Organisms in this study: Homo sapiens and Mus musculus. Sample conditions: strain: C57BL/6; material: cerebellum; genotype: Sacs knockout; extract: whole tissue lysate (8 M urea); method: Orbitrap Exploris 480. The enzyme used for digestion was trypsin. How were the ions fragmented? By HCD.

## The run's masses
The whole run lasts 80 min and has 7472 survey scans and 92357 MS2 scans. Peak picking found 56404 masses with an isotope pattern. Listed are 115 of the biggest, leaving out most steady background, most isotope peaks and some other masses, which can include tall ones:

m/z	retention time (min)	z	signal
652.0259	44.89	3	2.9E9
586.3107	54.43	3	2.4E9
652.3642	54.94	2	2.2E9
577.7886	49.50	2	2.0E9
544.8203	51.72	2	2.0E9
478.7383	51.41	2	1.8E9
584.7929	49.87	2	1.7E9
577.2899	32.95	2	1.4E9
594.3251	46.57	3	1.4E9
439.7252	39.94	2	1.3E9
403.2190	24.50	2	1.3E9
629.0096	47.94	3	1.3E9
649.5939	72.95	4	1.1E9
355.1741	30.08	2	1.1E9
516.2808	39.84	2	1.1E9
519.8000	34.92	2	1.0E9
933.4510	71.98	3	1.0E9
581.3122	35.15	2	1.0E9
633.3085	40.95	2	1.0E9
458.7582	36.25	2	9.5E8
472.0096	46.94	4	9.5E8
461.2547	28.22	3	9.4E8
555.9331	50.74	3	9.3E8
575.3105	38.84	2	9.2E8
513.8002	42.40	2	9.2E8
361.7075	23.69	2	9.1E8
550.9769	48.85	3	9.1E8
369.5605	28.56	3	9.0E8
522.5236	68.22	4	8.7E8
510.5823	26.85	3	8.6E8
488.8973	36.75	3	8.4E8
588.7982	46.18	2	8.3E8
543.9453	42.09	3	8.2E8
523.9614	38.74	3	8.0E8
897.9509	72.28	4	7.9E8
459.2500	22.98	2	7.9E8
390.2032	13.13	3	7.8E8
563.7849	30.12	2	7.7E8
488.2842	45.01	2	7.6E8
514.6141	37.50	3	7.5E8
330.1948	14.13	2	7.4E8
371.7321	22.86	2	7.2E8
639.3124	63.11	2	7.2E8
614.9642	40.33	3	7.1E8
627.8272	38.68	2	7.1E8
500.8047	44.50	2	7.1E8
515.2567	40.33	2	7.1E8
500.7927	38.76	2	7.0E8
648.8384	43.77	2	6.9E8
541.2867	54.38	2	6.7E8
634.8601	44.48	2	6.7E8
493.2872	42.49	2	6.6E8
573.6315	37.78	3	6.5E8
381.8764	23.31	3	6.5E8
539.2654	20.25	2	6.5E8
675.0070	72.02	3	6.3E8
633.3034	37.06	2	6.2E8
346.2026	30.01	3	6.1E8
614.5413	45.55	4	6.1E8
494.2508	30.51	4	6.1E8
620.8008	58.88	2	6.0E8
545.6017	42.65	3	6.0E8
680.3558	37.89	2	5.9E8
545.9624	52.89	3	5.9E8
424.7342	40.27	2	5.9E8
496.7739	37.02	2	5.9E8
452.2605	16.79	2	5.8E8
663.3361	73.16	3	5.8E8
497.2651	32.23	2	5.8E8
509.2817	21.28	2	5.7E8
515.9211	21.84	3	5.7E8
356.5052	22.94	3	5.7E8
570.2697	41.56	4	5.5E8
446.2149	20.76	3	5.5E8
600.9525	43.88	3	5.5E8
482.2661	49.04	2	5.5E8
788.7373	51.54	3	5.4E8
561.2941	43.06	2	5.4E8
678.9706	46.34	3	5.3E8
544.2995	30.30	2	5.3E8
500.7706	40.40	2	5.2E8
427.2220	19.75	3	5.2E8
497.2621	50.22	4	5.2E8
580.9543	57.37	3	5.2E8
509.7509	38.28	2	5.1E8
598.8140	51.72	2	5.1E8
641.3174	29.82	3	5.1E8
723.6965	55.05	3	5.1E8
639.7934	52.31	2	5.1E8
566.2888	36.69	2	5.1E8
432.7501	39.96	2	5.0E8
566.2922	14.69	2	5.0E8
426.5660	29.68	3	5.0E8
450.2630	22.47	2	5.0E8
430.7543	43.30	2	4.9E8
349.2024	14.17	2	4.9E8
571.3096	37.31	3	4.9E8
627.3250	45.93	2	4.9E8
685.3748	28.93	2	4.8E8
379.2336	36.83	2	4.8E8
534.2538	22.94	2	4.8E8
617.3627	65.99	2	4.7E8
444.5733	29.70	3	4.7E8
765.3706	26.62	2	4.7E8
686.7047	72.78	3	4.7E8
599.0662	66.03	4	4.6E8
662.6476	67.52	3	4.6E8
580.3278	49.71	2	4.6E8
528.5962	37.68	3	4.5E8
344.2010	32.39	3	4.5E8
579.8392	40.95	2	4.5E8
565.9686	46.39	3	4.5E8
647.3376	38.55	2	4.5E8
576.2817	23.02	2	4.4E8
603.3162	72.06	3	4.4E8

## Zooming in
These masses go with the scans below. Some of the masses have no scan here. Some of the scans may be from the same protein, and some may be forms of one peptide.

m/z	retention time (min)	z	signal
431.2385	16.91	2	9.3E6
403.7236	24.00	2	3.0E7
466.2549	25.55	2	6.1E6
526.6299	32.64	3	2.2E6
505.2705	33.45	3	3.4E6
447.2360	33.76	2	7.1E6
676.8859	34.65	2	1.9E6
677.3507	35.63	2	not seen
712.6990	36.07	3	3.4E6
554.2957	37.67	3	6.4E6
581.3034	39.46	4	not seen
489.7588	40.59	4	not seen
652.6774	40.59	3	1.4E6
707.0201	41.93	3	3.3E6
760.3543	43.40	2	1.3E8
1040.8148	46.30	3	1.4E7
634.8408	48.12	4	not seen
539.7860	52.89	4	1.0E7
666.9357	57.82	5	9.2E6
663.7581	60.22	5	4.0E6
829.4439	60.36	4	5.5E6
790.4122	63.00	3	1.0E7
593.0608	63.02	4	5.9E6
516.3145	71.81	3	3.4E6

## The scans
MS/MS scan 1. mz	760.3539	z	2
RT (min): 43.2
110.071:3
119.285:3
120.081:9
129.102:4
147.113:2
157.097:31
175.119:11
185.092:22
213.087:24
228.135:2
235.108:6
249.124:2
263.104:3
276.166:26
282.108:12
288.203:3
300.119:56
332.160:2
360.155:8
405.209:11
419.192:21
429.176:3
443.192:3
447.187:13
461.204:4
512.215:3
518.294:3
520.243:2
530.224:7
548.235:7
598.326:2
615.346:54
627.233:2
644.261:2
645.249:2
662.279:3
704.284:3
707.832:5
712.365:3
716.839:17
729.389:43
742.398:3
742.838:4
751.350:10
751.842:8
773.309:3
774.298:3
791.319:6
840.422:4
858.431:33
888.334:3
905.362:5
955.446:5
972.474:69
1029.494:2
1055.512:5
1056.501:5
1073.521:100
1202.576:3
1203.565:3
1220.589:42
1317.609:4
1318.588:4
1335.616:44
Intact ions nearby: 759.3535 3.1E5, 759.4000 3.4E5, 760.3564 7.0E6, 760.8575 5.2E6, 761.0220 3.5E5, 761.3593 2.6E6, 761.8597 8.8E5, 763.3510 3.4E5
Peptide matches:
1. SPDFTNENPLETR: 99%
From: Sodium/potassium-transporting ATPase subunit alpha-1 (Atp1a1, Q8VDN2)
Assigned peaks: immonium F 120.081, a2 157.097, y1 175.119, b2 185.092, int PD 213.087, int DF-CO 235.108, int FT 249.124, int DF 263.104, y2 276.166, b3-H2O 282.108, b3 300.119, int PDF 360.155, y3 405.209, a4 419.192, b4-H2O 429.176, b4 447.187, int PDFT 461.204, y4 518.294, a5 520.243, b5-H2O 530.224, b5 548.235, y5 615.346, b6-H2O 644.261, b6-NH3 645.249, b6 662.279, int PDFTNE 704.284, y12-H2O++ 707.832, y6-NH3 712.365, y12++ 716.839, y6 729.389, precursor-H2O++ 751.350, precursor-NH3++ 751.842, b7-H2O 773.309, b7-NH3 774.298, b7 791.319, y7-H2O 840.422, y7 858.431, b8-NH3 888.334, b8 905.362, y8-NH3 955.446, y8 972.474, y9-H2O 1055.512, y9-NH3 1056.501, y9 1073.521, y10-H2O 1202.576, y10-NH3 1203.565, y10 1220.589, y11-H2O 1317.609, y11-NH3 1318.588, y11 1335.616

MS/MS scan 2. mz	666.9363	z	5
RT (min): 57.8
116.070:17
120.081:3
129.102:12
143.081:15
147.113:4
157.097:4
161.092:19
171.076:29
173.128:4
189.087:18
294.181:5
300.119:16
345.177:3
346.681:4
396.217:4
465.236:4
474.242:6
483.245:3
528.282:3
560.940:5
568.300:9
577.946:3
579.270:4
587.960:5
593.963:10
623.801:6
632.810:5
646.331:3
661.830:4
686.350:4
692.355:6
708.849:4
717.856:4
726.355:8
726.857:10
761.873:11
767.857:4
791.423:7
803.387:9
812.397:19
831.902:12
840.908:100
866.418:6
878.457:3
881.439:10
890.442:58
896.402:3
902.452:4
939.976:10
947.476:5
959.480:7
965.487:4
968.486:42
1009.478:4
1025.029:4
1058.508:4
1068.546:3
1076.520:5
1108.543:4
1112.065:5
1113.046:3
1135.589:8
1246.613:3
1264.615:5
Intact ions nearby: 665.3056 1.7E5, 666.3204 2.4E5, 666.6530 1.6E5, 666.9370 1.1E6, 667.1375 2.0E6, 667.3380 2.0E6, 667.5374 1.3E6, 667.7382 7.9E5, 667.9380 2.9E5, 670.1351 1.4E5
Peptide matches:
1. STEPC(+57.02)AHLLVSSIGVVGTAEQNRTHSASFFK: 99%
From: D-dopachrome decarboxylase (Ddt, O35215)
Assigned peaks: immonium F 120.081, y1-H2O 129.102, y1 147.113, int GV 157.097, a2 161.092, b2-H2O 171.076, b2 189.087, y2 294.181, b3-H2O 300.119, int SSIG 345.177, y4 528.282, y15+++ 560.940, int PC(+57.02)AHL 579.270, y16+++ 593.963, y11++ 661.830, y6 686.350, int PC(+57.02)AHLL 692.355, b14-H2O++ 717.856, y12++ 726.355, b14++ 726.857, y13++ 761.873, y14-H2O++ 803.387, y14++ 812.397, y15-H2O++ 831.902, y15++ 840.908, y16-H2O++ 881.439, y16++ 890.442, y17++ 939.976, y18-H2O++ 959.480, y18++ 968.486, b9 1009.478, y19++ 1025.029, y20++ 1068.546, b10 1108.543, y21++ 1112.065

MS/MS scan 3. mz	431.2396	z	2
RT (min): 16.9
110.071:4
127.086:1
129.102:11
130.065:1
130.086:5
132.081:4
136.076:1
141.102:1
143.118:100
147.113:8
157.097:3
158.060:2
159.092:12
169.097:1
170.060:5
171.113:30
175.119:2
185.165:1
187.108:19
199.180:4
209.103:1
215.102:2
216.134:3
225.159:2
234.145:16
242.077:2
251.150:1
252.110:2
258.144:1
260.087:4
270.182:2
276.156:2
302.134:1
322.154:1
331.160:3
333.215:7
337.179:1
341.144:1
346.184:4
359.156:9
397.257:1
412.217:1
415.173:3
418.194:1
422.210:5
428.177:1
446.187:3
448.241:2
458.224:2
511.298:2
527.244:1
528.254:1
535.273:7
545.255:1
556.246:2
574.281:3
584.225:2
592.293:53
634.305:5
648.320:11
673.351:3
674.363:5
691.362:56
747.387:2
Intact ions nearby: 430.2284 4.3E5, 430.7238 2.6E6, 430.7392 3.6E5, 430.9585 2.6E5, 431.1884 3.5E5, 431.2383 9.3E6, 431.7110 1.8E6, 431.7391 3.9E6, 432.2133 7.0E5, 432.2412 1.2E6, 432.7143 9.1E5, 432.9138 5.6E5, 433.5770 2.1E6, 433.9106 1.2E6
Peptide matches:
1. GIVGSDVSK: 90%
From: Sodium/potassium-transporting ATPase subunit alpha-1 (Atp1a1, Q8VDN2)
Assigned peaks: y1-H2O 129.102, y1-NH3 130.086, a2 143.118, y1 147.113, int VG 157.097, int VS-H2O 169.097, b2 171.113, int VS 187.108, int DV 215.102, y2-H2O 216.134, y2 234.145, int GSD-H2O 242.077, int GSD 260.087, b3 270.182, int SDV 302.134, y3 333.215, y7-H2O++ 337.179, y7++ 346.184, int VGSD 359.156, y4 448.241, y5 535.273, y6-H2O 574.281, y6 592.293, y7-H2O 673.351, y7 691.362

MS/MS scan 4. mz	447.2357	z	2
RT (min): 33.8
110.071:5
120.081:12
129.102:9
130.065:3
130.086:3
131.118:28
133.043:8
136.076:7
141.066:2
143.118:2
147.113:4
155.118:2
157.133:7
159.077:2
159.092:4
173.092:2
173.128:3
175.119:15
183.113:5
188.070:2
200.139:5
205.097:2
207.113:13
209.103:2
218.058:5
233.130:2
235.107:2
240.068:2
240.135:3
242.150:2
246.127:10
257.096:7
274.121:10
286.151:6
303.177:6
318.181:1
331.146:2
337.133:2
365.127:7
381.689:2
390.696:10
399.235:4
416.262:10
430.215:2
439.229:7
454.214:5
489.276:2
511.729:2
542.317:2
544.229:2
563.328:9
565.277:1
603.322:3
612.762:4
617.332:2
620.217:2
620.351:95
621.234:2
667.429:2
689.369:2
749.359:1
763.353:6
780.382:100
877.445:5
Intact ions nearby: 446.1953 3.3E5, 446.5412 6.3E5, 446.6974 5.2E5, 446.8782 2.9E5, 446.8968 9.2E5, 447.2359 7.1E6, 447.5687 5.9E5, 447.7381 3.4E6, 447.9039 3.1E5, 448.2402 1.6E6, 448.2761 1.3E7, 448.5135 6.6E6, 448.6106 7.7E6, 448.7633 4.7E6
Peptide matches:
1. IC(+57.02)GFLQR: 99%
From: Glutamate decarboxylase 1 (Gad1, P48318)
Assigned peaks: immonium F 120.081, immonium C(cam) 133.043, y1 175.119, int GF 205.097, int C(+57.02)G 218.058, int LQ 242.150, a2 246.127, b2 274.121, y2-NH3 286.151, y2 303.177, int GFL 318.181, b3 331.146, int C(+57.02)GF 365.127, y6++ 390.696, y3-NH3 399.235, y3 416.262, y4 563.328, y5-NH3 603.322, y5 620.351, y6-NH3 763.353, y6 780.382

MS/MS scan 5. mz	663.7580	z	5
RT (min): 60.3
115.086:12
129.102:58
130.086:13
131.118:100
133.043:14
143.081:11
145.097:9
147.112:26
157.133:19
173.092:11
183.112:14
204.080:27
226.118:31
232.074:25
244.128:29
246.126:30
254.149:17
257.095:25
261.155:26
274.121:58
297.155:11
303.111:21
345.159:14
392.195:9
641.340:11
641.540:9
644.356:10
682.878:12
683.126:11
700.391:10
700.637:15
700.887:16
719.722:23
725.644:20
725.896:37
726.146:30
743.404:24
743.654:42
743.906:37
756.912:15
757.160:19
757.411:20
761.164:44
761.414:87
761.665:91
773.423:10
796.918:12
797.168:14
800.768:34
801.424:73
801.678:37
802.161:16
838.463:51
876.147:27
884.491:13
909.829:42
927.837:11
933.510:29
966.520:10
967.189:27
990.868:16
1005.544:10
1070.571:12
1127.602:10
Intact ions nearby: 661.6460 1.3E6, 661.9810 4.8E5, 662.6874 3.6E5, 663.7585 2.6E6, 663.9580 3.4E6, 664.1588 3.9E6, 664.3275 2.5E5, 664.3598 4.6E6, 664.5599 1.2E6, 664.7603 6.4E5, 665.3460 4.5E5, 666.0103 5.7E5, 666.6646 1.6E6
Peptide matches:
1. LC(+57.02)AATATILDKPEDRVSVTIRPGMTLLMNK: 90%
From: D-dopachrome decarboxylase (Ddt, O35215)
Assigned peaks: y1-H2O 129.102, y1-NH3 130.086, immonium C(cam) 133.043, y1 147.112, y2-NH3 244.128, a2 246.126, y2 261.155, b2 274.121, int C(+57.02)AA 303.111, b3 345.159, y3 392.195, y17+++ 644.356, y19+++ 719.722, y21+++ 800.768, y22+++ 838.463, y23+++ 876.147, y24+++ 909.829, y25+++ 933.510, y26+++ 967.189, y27+++ 990.868, y19-NH3++ 1070.571

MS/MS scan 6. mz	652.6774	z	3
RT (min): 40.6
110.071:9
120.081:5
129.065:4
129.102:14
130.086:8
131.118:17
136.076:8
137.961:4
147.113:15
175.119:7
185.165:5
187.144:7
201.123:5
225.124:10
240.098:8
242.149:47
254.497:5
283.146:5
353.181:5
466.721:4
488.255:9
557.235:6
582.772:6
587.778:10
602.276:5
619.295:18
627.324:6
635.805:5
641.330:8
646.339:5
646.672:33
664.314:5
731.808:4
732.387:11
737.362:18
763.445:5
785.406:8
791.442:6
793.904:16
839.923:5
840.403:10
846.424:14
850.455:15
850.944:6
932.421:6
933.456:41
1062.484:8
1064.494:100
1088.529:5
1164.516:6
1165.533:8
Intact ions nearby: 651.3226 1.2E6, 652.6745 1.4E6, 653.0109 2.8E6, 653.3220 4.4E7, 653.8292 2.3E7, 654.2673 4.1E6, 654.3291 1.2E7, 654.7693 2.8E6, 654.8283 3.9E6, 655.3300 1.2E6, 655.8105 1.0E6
Peptide matches:
1. QQLLADRQAFHMEQLK: 90%
From: SWI/SNF complex subunit SMARCC2 (Smarcc2, Q6PDG5)
Assigned peaks: immonium H 110.071, immonium F 120.081, y1-H2O 129.102, y1-NH3 130.086, y1 147.113, b2-NH3 240.098, b3-NH3 353.181, b11-NH3++ 646.339, precursor-H2O+++ 646.672, y12++ 737.362, y6 785.406, y13++ 793.904, b14-H2O++ 839.923, b14-NH3++ 840.403, y14++ 850.455
Looks chimeric with: IQMSNLMNQAR (2+), giving y1 175.119, b2 242.149, y4 488.255, y5 619.295, y6 732.387, y7 846.424, y8 933.456, y9 1064.494

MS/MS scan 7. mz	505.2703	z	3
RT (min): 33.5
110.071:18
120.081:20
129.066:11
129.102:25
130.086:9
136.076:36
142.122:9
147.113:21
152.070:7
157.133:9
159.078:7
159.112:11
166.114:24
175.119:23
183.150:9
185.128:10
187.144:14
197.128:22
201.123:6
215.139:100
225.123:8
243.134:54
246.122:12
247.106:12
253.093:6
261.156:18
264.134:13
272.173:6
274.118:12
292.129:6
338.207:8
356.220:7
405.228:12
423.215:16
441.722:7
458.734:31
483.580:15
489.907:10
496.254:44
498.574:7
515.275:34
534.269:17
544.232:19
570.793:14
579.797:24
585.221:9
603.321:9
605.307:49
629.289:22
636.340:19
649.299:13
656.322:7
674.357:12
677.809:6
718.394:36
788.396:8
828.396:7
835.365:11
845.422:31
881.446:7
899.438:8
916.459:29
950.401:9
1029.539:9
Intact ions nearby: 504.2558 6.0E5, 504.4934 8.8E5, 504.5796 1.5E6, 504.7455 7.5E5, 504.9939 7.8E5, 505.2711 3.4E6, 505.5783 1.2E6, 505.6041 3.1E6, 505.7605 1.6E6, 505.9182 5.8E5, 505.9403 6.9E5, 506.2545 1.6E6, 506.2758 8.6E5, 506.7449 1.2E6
Peptide matches:
1. EILELAGNAARDNK: 99%
From: Histone H2A type 1-B (H2ac4, C0HKE1) (or a close relative)
Assigned peaks: int AG 129.066, y1-H2O 129.102, y1-NH3 130.086, y1 147.113, int LA-CO 157.133, int LA 185.128, a2 215.139, b2-H2O 225.123, b2 243.134, y2 261.156, b3-H2O 338.207, b3 356.220, y8++ 423.215, y9++ 458.734, y10++ 515.275, y11-H2O++ 570.793, y11++ 579.797, y5 603.321, y12++ 636.340, y6 674.357, y7 788.396, y8-NH3 828.396, y8 845.422, y9-NH3 899.438, y9 916.459, y10 1029.539

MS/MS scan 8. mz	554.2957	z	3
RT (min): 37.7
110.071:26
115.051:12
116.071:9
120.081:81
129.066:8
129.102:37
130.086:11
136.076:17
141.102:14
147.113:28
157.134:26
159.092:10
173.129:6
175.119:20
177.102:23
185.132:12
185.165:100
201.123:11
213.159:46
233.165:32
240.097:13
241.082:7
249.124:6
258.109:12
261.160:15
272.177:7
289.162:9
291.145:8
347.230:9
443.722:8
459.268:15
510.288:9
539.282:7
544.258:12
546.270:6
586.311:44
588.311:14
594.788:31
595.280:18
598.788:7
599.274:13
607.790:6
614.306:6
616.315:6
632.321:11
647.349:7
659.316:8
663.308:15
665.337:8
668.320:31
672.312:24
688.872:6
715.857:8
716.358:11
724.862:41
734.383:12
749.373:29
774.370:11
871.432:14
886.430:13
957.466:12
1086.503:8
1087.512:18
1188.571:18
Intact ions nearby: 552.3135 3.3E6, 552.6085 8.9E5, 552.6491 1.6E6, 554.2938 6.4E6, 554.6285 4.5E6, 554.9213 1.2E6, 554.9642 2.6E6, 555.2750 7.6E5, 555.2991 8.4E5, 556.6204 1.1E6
Peptide matches:
1. LVLFTSEHSHYSIK: 99%
From: Glutamate decarboxylase 1 (Gad1, P48318)
Assigned peaks: immonium H 110.071, immonium F 120.081, y1-H2O 129.102, y1-NH3 130.086, immonium Y 136.076, y1 147.113, int SI-CO 173.129, a2 185.165, int SI 201.123, b2 213.159, int LF-CO 233.165, int FT 249.124, int LF 261.160, y3 347.230, y4 510.288, y9++ 544.258, y10++ 594.788, y5 647.349, y11-H2O++ 659.316, y11++ 668.320, y12-H2O++ 715.857, y12-H2O++ 13C 716.358, y12++ 724.862, y6 734.383, y7 871.432, y9 1087.512, y10 1188.571
Looks chimeric with: GGGFEQEAHYPQWR (3+), giving b2 115.051, y1 175.119, y4 586.311, y5 749.373, y6 886.430, y7 957.466, y8 1086.503

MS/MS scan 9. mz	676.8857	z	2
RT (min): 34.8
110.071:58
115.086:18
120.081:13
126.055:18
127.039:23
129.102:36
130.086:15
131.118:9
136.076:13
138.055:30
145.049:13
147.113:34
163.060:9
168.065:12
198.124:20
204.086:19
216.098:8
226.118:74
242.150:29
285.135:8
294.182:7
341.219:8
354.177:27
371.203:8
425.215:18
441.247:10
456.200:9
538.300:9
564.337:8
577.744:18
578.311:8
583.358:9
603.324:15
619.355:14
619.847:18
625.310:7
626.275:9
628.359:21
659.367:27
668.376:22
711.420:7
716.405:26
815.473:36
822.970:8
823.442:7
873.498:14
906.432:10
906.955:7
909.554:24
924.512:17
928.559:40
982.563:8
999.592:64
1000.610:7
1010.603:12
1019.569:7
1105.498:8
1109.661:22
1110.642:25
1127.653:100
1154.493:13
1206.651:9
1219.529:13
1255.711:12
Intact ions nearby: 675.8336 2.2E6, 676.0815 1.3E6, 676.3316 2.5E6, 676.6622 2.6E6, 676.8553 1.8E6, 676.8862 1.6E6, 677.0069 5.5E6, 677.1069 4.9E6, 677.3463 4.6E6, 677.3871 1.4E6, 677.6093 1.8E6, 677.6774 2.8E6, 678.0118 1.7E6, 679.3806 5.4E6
Peptide matches:
1. PQQALVIRNGEK: 99%
From: Sodium/potassium-transporting ATPase subunit alpha-1 (Atp1a1, Q8VDN2)
Assigned peaks: y1-H2O 129.102, y1-NH3 130.086, y1 147.113, a2 198.124, b2 226.118, b3 354.177, b4 425.215, int QQAL 441.247, b5 538.300, y5 603.324, b6-H2O 619.355, y11-NH3++ 619.847, y11++ 628.359, precursor-NH3++ 668.376, y6 716.405, y7 815.473, y8 928.559, y9-NH3 982.563, y9 999.592, y10 1127.653, b11 1206.651, y11 1255.711

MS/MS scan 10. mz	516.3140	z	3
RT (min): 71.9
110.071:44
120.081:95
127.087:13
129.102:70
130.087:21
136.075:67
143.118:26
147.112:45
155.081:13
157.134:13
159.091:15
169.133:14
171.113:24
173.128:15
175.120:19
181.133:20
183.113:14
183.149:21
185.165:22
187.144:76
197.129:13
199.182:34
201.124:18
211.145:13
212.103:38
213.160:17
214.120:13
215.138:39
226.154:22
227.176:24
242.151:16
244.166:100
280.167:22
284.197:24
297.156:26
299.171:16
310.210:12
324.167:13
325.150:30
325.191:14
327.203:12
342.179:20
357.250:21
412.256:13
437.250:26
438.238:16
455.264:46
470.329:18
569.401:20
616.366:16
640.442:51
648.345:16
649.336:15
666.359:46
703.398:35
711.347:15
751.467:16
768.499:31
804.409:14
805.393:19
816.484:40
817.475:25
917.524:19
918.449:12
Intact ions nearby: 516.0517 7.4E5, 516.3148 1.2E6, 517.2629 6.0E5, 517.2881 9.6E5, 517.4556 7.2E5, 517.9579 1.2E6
Peptide matches:
1. QGGVLPNIQAVLLPK: 99%
From: Histone H2A type 1-B (H2ac4, C0HKE1) (or a close relative)
Assigned peaks: y1-H2O 129.102, y1-NH3 130.087, y1 147.112, int GGV 214.120, y2-H2O 226.154, y2 244.166, int AVL 284.197, int QAV 299.171, int VLP 310.210, b4-H2O 324.167, b4-NH3 325.150, int GGVL 327.203, b4 342.179, y3 357.250, int IQAV 412.256, b5-H2O 437.250, b5-NH3 438.238, b5 455.264, y4 470.329, y5 569.401, y6 640.442, b7-H2O 648.345, b7-NH3 649.336, b7 666.359, y7-NH3 751.467, y7 768.499

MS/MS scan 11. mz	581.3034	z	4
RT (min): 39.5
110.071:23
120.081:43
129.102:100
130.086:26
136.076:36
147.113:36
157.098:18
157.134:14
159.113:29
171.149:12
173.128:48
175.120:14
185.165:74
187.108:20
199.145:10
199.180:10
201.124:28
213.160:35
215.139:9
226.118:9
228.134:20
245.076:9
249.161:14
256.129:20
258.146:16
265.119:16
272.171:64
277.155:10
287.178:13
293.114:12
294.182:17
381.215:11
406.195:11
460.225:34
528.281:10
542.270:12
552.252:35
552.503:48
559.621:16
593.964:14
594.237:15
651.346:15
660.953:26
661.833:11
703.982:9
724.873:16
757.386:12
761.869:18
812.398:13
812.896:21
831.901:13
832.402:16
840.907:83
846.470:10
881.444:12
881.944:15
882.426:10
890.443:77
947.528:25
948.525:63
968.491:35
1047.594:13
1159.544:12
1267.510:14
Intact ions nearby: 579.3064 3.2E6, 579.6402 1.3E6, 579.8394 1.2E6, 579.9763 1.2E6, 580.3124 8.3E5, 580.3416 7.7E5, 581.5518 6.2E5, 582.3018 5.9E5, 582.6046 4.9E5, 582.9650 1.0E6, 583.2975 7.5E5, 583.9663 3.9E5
Relative to scan 2, the neutral mass is about 1008.46 Da lighter. The peaks in common include scan 2's y4, y11++, y13++, y14++, y15++, y16++, y16+++ and y18++.
Peptide matches:
1. VSSIGVVGTAEQNRTHSASFFK: 90%
From: D-dopachrome decarboxylase (Ddt, O35215)
Assigned peaks: immonium H 110.071, immonium F 120.081, y1-H2O 129.102, y1-NH3 130.086, y1 147.113, a2 159.113, b2 187.108, b3-H2O 256.129, int SIG 258.146, y2-NH3 277.155, y2 294.182, y4 528.281, y16+++ 593.964, y11++ 661.833, y13++ 761.869, y14++ 812.398, y14++ 13C 812.896, y15-H2O++ 831.901, y15-NH3++ 832.402, y15++ 840.907, y16-H2O++ 881.444, y16-H2O++ 13C 881.944, y16++ 890.443, y18++ 968.491

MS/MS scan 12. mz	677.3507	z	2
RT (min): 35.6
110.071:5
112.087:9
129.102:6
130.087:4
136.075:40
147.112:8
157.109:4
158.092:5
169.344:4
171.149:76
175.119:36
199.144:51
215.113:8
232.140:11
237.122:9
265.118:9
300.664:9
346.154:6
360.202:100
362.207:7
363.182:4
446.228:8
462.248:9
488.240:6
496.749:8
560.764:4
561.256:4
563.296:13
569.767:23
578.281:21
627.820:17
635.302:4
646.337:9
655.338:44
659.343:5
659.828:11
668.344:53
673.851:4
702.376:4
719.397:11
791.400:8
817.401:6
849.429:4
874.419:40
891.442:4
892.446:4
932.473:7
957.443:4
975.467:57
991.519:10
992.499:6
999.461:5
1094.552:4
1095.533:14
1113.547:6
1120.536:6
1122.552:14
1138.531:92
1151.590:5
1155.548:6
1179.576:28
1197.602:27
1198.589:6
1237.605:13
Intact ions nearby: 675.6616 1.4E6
Peptide matches:
1. VVYTGDRTVMGR: 99%
From: Sodium/potassium-transporting ATPase subunit alpha-1 (Atp1a1, Q8VDN2)
Assigned peaks: immonium R-NH3 112.087, immonium Y 136.075, y1-H2O 157.109, y1-NH3 158.092, a2 171.149, y1 175.119, b2 199.144, y2-NH3 215.113, y2 232.140, int YT-CO 237.122, int YT 265.118, y3-NH3 346.154, y6++ 360.202, b3 362.207, y3 363.182, y8++ 446.228, y4 462.248, y9-NH3++ 488.240, y9++ 496.749, y5 563.296, y10-NH3++ 569.767, y10++ 578.281, y11++ 627.820, b6 635.302, precursor-H2O++ 668.344, y6-NH3 702.376, y6 719.397, b7 791.400, y7-NH3 817.401, y8-NH3 874.419, y8 891.442, b8 892.446, y9-NH3 975.467, b9 991.519, y9 992.499, b10 1122.552, y10-NH3 1138.531, a11 1151.590, y10 1155.548, b11 1179.576, y11-NH3 1237.605

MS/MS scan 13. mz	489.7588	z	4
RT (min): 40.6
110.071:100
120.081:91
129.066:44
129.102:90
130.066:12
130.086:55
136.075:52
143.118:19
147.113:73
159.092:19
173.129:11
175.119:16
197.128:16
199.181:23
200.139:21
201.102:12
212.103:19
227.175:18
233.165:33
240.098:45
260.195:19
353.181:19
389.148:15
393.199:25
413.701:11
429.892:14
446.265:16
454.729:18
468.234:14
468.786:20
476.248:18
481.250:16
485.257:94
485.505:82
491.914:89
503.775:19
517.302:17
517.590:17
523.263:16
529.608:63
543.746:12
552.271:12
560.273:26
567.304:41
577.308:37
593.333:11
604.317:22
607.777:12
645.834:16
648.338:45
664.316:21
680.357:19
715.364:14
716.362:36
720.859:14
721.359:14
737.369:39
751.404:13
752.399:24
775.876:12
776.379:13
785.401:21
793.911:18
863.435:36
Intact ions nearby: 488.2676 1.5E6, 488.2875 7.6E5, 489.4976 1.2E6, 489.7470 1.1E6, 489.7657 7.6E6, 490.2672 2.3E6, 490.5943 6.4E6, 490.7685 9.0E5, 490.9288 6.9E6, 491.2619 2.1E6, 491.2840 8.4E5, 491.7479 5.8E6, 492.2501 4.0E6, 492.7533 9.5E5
The same neutral mass as scan 6, at another charge and at about the same time. Shared peaks include scan 6's y1, y6, y12++ and y13++.
Peptide matches:
1. QQLLADRQAFHMEQLK: 99%
From: SWI/SNF complex subunit SMARCC2 (Smarcc2, Q6PDG5)
Assigned peaks: immonium H 110.071, immonium F 120.081, y1-H2O 129.102, y1-NH3 130.086, y1 147.113, int LL-CO 199.181, int LL 227.175, b2-NH3 240.098, y2 260.195, b3-NH3 353.181, int MEQ 389.148, y6++ 393.199, y10+++ 429.892, y11+++ 468.234, precursor-H2O++++ 485.257, precursor-NH3++++ 485.505, y12+++ 491.914, b9-H2O++ 503.775, y4 517.302, y13+++ 529.608, y14+++ 567.304, b10-H2O++ 577.308, b11-H2O++ 645.834, y5 648.338, y12++ 737.369, b13-H2O++ 775.876, b13-NH3++ 776.379, y6 785.401, y13++ 793.911

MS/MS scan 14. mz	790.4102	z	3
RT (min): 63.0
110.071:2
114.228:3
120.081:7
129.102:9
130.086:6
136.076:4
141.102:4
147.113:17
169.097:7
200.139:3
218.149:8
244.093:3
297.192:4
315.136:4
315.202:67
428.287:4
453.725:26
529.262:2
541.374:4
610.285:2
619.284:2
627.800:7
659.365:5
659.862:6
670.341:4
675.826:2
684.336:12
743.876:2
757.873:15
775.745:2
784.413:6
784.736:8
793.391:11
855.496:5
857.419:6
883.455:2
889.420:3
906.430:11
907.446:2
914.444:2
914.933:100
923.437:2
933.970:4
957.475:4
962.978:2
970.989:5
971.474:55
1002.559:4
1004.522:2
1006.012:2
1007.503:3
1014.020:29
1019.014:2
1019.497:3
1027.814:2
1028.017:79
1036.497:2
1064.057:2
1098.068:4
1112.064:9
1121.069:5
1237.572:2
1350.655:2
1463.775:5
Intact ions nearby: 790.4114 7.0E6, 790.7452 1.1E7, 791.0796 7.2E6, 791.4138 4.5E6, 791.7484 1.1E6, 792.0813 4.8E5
Peptide matches:
1. FRRTETDFSNLFAQDLLPAK: 99%
From: Glutamate decarboxylase 1 (Gad1, P48318)
Assigned peaks: immonium F 120.081, y1-H2O 129.102, y1-NH3 130.086, int PA-CO 141.102, y1 147.113, int PA 169.097, y2-H2O 200.139, y2 218.149, int QD 244.093, y3-H2O 297.192, y3 315.202, y4 428.287, b7++ 453.725, y5 541.374, b10-NH3++ 619.284, b10++ 627.800, b11-NH3++ 675.826, b11++ 684.336, b12++ 757.873, precursor-H2O+++ 784.413, precursor-NH3+++ 784.736, b13++ 793.391, y8 855.496, b14++ 857.419, b7-NH3 889.420, b15++ 914.933, b16++ 971.474, y9 1002.559, b17-H2O++ 1019.014, b17-NH3++ 1019.497, b17++ 1028.017, b19++ 1112.064, b11-NH3 1350.655, y13 1463.775

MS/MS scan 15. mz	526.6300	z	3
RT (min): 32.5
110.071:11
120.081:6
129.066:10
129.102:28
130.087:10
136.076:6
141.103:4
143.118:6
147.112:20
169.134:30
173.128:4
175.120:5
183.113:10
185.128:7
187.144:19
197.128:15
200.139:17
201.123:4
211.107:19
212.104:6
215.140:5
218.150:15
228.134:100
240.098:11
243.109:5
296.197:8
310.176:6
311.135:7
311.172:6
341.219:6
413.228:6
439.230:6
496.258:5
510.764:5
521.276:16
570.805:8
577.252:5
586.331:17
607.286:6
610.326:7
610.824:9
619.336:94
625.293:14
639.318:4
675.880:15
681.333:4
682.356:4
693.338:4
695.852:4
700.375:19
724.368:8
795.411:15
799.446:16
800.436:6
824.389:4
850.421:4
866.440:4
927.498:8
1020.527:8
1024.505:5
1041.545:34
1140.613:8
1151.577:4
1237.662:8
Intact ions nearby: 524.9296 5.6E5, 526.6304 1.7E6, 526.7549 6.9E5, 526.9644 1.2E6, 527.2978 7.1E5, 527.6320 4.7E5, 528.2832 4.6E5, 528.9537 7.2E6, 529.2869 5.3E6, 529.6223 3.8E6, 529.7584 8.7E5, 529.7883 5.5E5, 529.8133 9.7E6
Peptide matches:
1. LNIPVNQVNPRDAK: 99%
From: Sodium/potassium-transporting ATPase subunit alpha-1 (Atp1a1, Q8VDN2)
Assigned peaks: y1-H2O 129.102, y1-NH3 130.087, y1 147.112, int PV-CO 169.134, int PV 197.128, a2 200.139, y2-NH3 201.123, b2-NH3 211.107, int NP 212.104, y2 218.150, b2 228.134, int NQ 243.109, int PVN 311.172, b3 341.219, y11+++ 413.228, int PVNQ 439.230, y9++ 521.276, y10++ 570.805, y5 586.331, y11-H2O++ 610.326, y11-NH3++ 610.824, y11++ 619.336, y12++ 675.880, y6 700.375, y7 799.446, y8 927.498, y9 1041.545, y10 1140.613, y11 1237.662

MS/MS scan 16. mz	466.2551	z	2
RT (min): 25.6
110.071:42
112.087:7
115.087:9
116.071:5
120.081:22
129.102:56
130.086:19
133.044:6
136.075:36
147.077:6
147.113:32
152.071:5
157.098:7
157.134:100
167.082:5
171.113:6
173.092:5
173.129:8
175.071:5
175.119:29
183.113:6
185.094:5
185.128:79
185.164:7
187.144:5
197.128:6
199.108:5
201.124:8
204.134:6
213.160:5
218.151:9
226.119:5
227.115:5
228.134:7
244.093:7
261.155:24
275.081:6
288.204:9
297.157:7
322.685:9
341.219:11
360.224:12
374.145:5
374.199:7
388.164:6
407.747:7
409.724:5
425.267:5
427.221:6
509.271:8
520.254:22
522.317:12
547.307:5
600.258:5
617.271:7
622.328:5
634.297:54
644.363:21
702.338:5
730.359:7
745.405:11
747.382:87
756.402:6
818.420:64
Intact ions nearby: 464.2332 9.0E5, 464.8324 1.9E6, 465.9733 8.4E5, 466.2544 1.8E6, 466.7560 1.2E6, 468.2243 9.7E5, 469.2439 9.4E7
Peptide matches:
1. LALNC(+57.02)VGGK: 99%
From: Enoyl-[acyl-carrier-protein] reductase, mitochondrial (Mecr, Q9DCS3)
Assigned peaks: y1-H2O 129.102, y1-NH3 130.086, immonium C(cam) 133.044, y1 147.113, int VG 157.098, a2 157.134, b2 185.128, y2 204.134, int LN 228.134, y3 261.155, int NC(+57.02) 275.081, y4 360.224, y7++ 374.199, int LNC(+57.02) 388.164, y5 520.254, y6-NH3 617.271, y6 634.297, y7-NH3 730.359, y7 747.382, y8 818.420

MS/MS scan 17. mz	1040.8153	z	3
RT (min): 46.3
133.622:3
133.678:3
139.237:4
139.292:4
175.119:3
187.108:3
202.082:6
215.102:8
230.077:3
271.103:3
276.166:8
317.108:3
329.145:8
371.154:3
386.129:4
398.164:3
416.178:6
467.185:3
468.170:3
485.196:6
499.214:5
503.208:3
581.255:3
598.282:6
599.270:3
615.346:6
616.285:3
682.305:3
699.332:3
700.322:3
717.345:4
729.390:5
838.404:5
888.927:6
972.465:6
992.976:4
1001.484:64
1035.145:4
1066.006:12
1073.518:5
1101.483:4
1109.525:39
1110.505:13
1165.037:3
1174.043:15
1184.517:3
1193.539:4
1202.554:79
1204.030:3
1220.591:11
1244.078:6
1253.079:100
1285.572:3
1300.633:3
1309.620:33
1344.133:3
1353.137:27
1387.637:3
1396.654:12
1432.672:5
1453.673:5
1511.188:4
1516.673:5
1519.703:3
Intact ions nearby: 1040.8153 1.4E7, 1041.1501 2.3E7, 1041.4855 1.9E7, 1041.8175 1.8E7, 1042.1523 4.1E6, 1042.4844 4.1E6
Against scan 1, this peptide measures about 1600.73 Da heavier. Shared peaks include that scan's y1, y2, y5, y6, y9 and y10.
Peptide matches:
1. VDNSSLTGESEPQTRSPDFTNENPLETR: 99%
From: Sodium/potassium-transporting ATPase subunit alpha-1 (Atp1a1, Q8VDN2)
Assigned peaks: y1 175.119, a2 187.108, int NS 202.082, b2 215.102, int DN 230.077, y2 276.166, int DNS 317.108, b3 329.145, b4-H2O 398.164, b4 416.178, b5-H2O 485.196, b5 503.208, b6-H2O 598.282, b6-NH3 599.270, y5 615.346, b7-H2O 699.332, b7-NH3 700.322, b7 717.345, y6 729.390, y14++ 838.404, y15++ 888.927, y17-NH3++ 992.976, y17++ 1001.484, precursor-NH3+++ 1035.145, y18++ 1066.006, y9 1073.518, y19++ 1109.525, y20-H2O++ 1165.037, y20++ 1174.043, y21-H2O++ 1193.539, y21++ 1202.554, y10 1220.591, y22-H2O++ 1244.078, y22++ 1253.079, y23++ 1309.620, y24-H2O++ 1344.133, y24++ 1353.137, y25-H2O++ 1387.637, y25++ 1396.654, y12 1432.672, y26++ 1453.673, y27++ 1511.188, y13 1519.703

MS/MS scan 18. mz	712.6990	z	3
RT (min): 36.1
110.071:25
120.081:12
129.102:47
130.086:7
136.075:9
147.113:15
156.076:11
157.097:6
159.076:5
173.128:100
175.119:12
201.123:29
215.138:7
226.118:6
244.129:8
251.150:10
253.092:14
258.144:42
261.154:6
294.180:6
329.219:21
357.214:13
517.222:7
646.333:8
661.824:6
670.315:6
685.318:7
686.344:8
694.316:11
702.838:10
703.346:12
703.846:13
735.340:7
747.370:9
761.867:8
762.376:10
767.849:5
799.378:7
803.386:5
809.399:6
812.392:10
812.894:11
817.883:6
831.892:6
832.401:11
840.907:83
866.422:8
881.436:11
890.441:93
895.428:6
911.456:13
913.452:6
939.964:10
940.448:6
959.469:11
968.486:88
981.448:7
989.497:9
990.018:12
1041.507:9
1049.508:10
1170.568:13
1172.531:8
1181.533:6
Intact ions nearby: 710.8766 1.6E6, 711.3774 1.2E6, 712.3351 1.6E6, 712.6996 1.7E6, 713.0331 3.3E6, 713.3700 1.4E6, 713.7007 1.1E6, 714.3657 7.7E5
Against scan 11, this peptide measures about 186.11 Da lighter. The peaks in common include that scan's y1, y2, y13++, y14++, y15++, y16++ and y18++.
Peptide matches:
1. SIGVVGTAEQNRTHSASFFK: 99%
From: D-dopachrome decarboxylase (Ddt, O35215)
Assigned peaks: immonium H 110.071, immonium F 120.081, y1-H2O 129.102, y1-NH3 130.086, y1 147.113, int GV 157.097, int GT 159.076, a2 173.128, b2 201.123, b3 258.144, y2 294.180, a4 329.219, b4 357.214, y6 686.344, y13++ 761.867, y14-H2O++ 803.386, y14++ 812.392, y14++ 13C 812.894, y15-H2O++ 831.892, y15-NH3++ 832.401, y15++ 840.907, y16-H2O++ 881.436, y16++ 890.441, b18-NH3++ 913.452, y17++ 939.964, y18-H2O++ 959.469, y18++ 968.486

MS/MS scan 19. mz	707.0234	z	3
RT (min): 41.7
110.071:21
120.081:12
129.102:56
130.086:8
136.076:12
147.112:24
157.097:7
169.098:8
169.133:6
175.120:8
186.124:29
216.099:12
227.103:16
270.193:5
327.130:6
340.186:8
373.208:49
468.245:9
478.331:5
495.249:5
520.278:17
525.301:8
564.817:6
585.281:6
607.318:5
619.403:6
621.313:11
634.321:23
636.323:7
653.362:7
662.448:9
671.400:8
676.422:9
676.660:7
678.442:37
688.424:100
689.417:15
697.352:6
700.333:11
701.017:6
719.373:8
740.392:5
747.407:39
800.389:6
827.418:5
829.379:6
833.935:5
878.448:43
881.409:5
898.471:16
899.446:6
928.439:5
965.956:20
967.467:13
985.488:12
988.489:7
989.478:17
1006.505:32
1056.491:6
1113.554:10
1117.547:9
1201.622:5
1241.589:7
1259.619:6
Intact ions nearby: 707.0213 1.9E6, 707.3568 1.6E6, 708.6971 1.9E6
Peptide matches:
1. GKPELQSSASQQMLNFPEK: 99%
From: a variant or close relative of SWI/SNF complex subunit SMARCC2 (Smarcc2, Q6PDG5)
Assigned peaks: immonium F 120.081, y1-H2O 129.102, y1-NH3 130.086, y1 147.112, b2-NH3 169.098, b2 186.124, int QS 216.099, int PE 227.103, int PEL 340.186, y3 373.208, int PELQ 468.245, y8-NH3++ 495.249, y4 520.278, b5 525.301, b12++ 621.313, y5 634.321, b6-NH3 636.323, b6 653.362, precursor-H2O+++ 701.017, b7 740.392, y6 747.407, b15++ 800.389, b8 827.418, y7 878.448, b9 898.471, y17++ 967.467, b10 985.488, y8-H2O 988.489, y8-NH3 989.478, y8 1006.505, b11 1113.554, y9-NH3 1117.547, b12 1241.589

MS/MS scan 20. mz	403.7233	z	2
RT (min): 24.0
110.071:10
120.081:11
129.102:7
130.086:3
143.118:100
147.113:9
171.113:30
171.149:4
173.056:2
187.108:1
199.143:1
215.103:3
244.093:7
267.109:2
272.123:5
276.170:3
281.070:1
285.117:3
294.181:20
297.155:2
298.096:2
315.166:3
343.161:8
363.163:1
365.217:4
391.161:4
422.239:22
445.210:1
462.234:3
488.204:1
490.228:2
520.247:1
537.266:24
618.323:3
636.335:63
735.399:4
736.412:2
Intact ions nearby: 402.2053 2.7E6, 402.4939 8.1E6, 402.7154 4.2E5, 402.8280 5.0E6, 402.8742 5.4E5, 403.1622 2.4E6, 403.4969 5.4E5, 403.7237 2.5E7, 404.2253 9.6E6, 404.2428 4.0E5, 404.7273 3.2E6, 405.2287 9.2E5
Peptide matches:
1. AVVDGAFK: 99%
From: Peroxiredoxin-2 (Prdx2, Q61171)
Assigned peaks: immonium F 120.081, y1-H2O 129.102, y1-NH3 130.086, a2 143.118, y1 147.113, b2 171.113, int VV-CO 171.149, int DG 173.056, int VD-CO 187.108, int VV 199.143, int VD 215.103, int DGA 244.093, int VDG 272.123, y2-H2O 276.170, y2 294.181, int VDGA 343.161, y3 365.217, int DGAF 391.161, y4 422.239, y5 537.266, y6-H2O 618.323, y6 636.335, y7 735.399

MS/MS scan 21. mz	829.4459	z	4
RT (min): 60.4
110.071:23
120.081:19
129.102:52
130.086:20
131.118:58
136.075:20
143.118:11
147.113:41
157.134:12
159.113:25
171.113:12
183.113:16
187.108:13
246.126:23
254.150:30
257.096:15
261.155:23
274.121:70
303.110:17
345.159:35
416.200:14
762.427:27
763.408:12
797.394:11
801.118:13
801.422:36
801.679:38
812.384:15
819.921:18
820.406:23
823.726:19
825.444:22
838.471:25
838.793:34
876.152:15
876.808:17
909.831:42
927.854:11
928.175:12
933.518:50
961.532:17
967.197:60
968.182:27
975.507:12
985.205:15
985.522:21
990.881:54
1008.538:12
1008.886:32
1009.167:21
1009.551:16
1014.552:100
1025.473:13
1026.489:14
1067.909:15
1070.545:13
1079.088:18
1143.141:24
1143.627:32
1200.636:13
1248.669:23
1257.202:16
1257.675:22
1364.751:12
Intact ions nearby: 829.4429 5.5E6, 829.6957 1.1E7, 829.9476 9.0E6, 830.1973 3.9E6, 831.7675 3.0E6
Same neutral mass as scan 5, in a different charge state and at about the same time. The peaks in common include that scan's y1, y2, y22+++, y23+++, y24+++, y25+++, y26+++ and y27+++.
Peptide matches:
1. LC(+57.02)AATATILDKPEDRVSVTIRPGMTLLMNK: 90%
From: D-dopachrome decarboxylase (Ddt, O35215)
Assigned peaks: y1-H2O 129.102, y1-NH3 130.086, y1 147.113, int VS-CO 159.113, int VS 187.108, a2 246.126, y2 261.155, b2 274.121, int C(+57.02)AA 303.110, b3 345.159, b4 416.200, y20+++ 762.427, b15-NH3++ 819.921, y22+++ 838.471, y23+++ 876.152, y24+++ 909.831, y25+++ 933.518, y26+++ 967.197, y27+++ 990.881, y28+++ 1014.552, y29+++ 1067.909, y19++ 1079.088, y20++ 1143.141, y21++ 1200.636, y22-NH3++ 1248.669, y22++ 1257.202

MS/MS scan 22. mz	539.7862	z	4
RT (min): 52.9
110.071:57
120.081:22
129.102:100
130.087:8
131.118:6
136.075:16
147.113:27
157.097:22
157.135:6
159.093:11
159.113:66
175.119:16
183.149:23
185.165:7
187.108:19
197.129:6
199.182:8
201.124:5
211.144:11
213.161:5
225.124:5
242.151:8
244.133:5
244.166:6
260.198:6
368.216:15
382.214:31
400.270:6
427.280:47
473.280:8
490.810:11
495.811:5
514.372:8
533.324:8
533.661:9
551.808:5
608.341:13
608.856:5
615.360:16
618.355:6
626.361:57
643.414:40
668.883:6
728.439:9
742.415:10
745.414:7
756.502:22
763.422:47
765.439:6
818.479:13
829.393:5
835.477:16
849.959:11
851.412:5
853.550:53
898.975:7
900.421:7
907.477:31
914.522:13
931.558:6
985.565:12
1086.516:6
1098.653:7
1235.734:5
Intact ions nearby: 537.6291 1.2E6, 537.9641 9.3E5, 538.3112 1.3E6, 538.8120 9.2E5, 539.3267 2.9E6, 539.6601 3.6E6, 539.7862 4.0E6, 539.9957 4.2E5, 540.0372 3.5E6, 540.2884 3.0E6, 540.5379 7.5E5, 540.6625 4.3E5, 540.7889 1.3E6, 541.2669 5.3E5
Peptide matches:
1. GVSVDSQFTHLAWINTPRK: 99%
From: Peroxiredoxin-2 (Prdx2, Q61171)
Assigned peaks: immonium H 110.071, immonium F 120.081, a2 129.102, y1-NH3 130.087, y1 147.113, b2 157.097, immonium W 159.093, b3 244.133, y3 400.270, y5 615.360, y10++ 618.355, y11++ 668.883, y6 728.439, y12++ 742.415, y14++ 849.959, y15-NH3++ 898.975, y15++ 907.477, y7 914.522, y8 985.565, y9 1098.653

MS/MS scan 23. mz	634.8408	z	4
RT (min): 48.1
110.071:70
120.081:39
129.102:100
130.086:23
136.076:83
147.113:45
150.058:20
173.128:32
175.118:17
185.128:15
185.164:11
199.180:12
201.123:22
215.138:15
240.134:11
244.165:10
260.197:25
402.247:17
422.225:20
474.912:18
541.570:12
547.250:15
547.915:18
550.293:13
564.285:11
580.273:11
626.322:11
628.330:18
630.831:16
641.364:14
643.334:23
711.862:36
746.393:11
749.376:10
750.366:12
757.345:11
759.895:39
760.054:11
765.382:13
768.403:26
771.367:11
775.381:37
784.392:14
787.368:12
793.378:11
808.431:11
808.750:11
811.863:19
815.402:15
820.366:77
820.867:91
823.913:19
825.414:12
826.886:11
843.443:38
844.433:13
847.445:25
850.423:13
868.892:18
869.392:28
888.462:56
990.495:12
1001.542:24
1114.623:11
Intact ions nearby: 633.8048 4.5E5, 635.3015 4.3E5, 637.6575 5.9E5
Peptide matches:
1. ILDRCSSILLHGKEQPLDEELK: 90%
From: Sodium/potassium-transporting ATPase subunit alpha-1 (Atp1a1, Q8VDN2)
Assigned peaks: immonium H 110.071, y1-H2O 129.102, y1-NH3 130.086, y1 147.113, a2 199.180, y2 260.197, y7++ 422.225, y12+++ 474.912, y14+++ 550.293, y11++ 643.334, y12++ 711.862, y6 746.393, y13-NH3++ 759.895, y13++ 768.403, b7 775.381, y21+++ 808.431, y7 843.443, b15++ 847.445, b8 888.462, b9 1001.542, b10 1114.623

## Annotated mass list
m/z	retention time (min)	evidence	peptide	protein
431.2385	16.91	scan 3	GIVGSDVSK	Atp1a1
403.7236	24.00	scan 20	AVVDGAFK	Prdx2
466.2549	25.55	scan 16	LALNC(+57.02)VGGK	Mecr
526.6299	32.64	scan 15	LNIPVNQVNPRDAK	Atp1a1
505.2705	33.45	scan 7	EILELAGNAARDNK	H2ac4 (or a close relative)
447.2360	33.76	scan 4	IC(+57.02)GFLQR	Gad1
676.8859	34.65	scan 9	PQQALVIRNGEK	Atp1a1
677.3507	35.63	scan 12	VVYTGDRTVMGR	Atp1a1
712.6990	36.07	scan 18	SIGVVGTAEQNRTHSASFFK	Ddt
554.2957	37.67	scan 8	LVLFTSEHSHYSIK	Gad1
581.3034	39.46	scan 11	VSSIGVVGTAEQNRTHSASFFK	Ddt
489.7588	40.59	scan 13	QQLLADRQAFHMEQLK	Smarcc2
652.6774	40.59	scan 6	QQLLADRQAFHMEQLK	Smarcc2
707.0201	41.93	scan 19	GKPELQSSASQQMLNFPEK	a variant or close relative of Smarcc2
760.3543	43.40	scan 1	SPDFTNENPLETR	Atp1a1
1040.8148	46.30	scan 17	VDNSSLTGESEPQTRSPDFTNENPLETR	Atp1a1
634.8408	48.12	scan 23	ILDRCSSILLHGKEQPLDEELK	Atp1a1
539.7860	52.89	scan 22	GVSVDSQFTHLAWINTPRK	Prdx2
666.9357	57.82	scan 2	STEPC(+57.02)AHLLVSSIGVVGTAEQNRTHSASFFK	Ddt
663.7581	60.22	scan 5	LC(+57.02)AATATILDKPEDRVSVTIRPGMTLLMNK	Ddt
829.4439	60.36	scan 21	LC(+57.02)AATATILDKPEDRVSVTIRPGMTLLMNK	Ddt
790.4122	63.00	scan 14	FRRTETDFSNLFAQDLLPAK	Gad1
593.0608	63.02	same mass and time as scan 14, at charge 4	FRRTETDFSNLFAQDLLPAK	Gad1
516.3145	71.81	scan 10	QGGVLPNIQAVLLPK	H2ac4 (or a close relative)

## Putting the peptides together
- Scans 1, 3, 9, 12, 15, 17 and 23: 7 peptides of Sodium/potassium-transporting ATPase subunit alpha-1 (Atp1a1, Q8VDN2). These scans cover residues 166-177, 213-240, 258-269, 514-535, 648-661 and 735-743 of its 1023 residues.
- Scans 2, 5, 11, 18 and 21: 4 peptides of D-dopachrome decarboxylase (Ddt, O35215). These scans cover residues 23-83 of its 118 residues.
- Scans 4, 8 and 14: 3 peptides of Glutamate decarboxylase 1 (Gad1, P48318). These scans cover residues 46-52, 87-106 and 281-294 of its 593 residues.
- Scans 6, 13 and 19: 2 peptides of SWI/SNF complex subunit SMARCC2 (Smarcc2, Q6PDG5) or of its close relatives.
- Scans 7 and 10: 2 peptides of Histone H2A type 1-B (H2ac4, C0HKE1). These scans cover residues 62-75 and 105-119 of its 130 residues. Each could also come from a close relative.
- Scans 20 and 22: 2 peptides of Peroxiredoxin-2 (Prdx2, Q61171). These scans cover residues 19-26 and 74-92 of its 198 residues.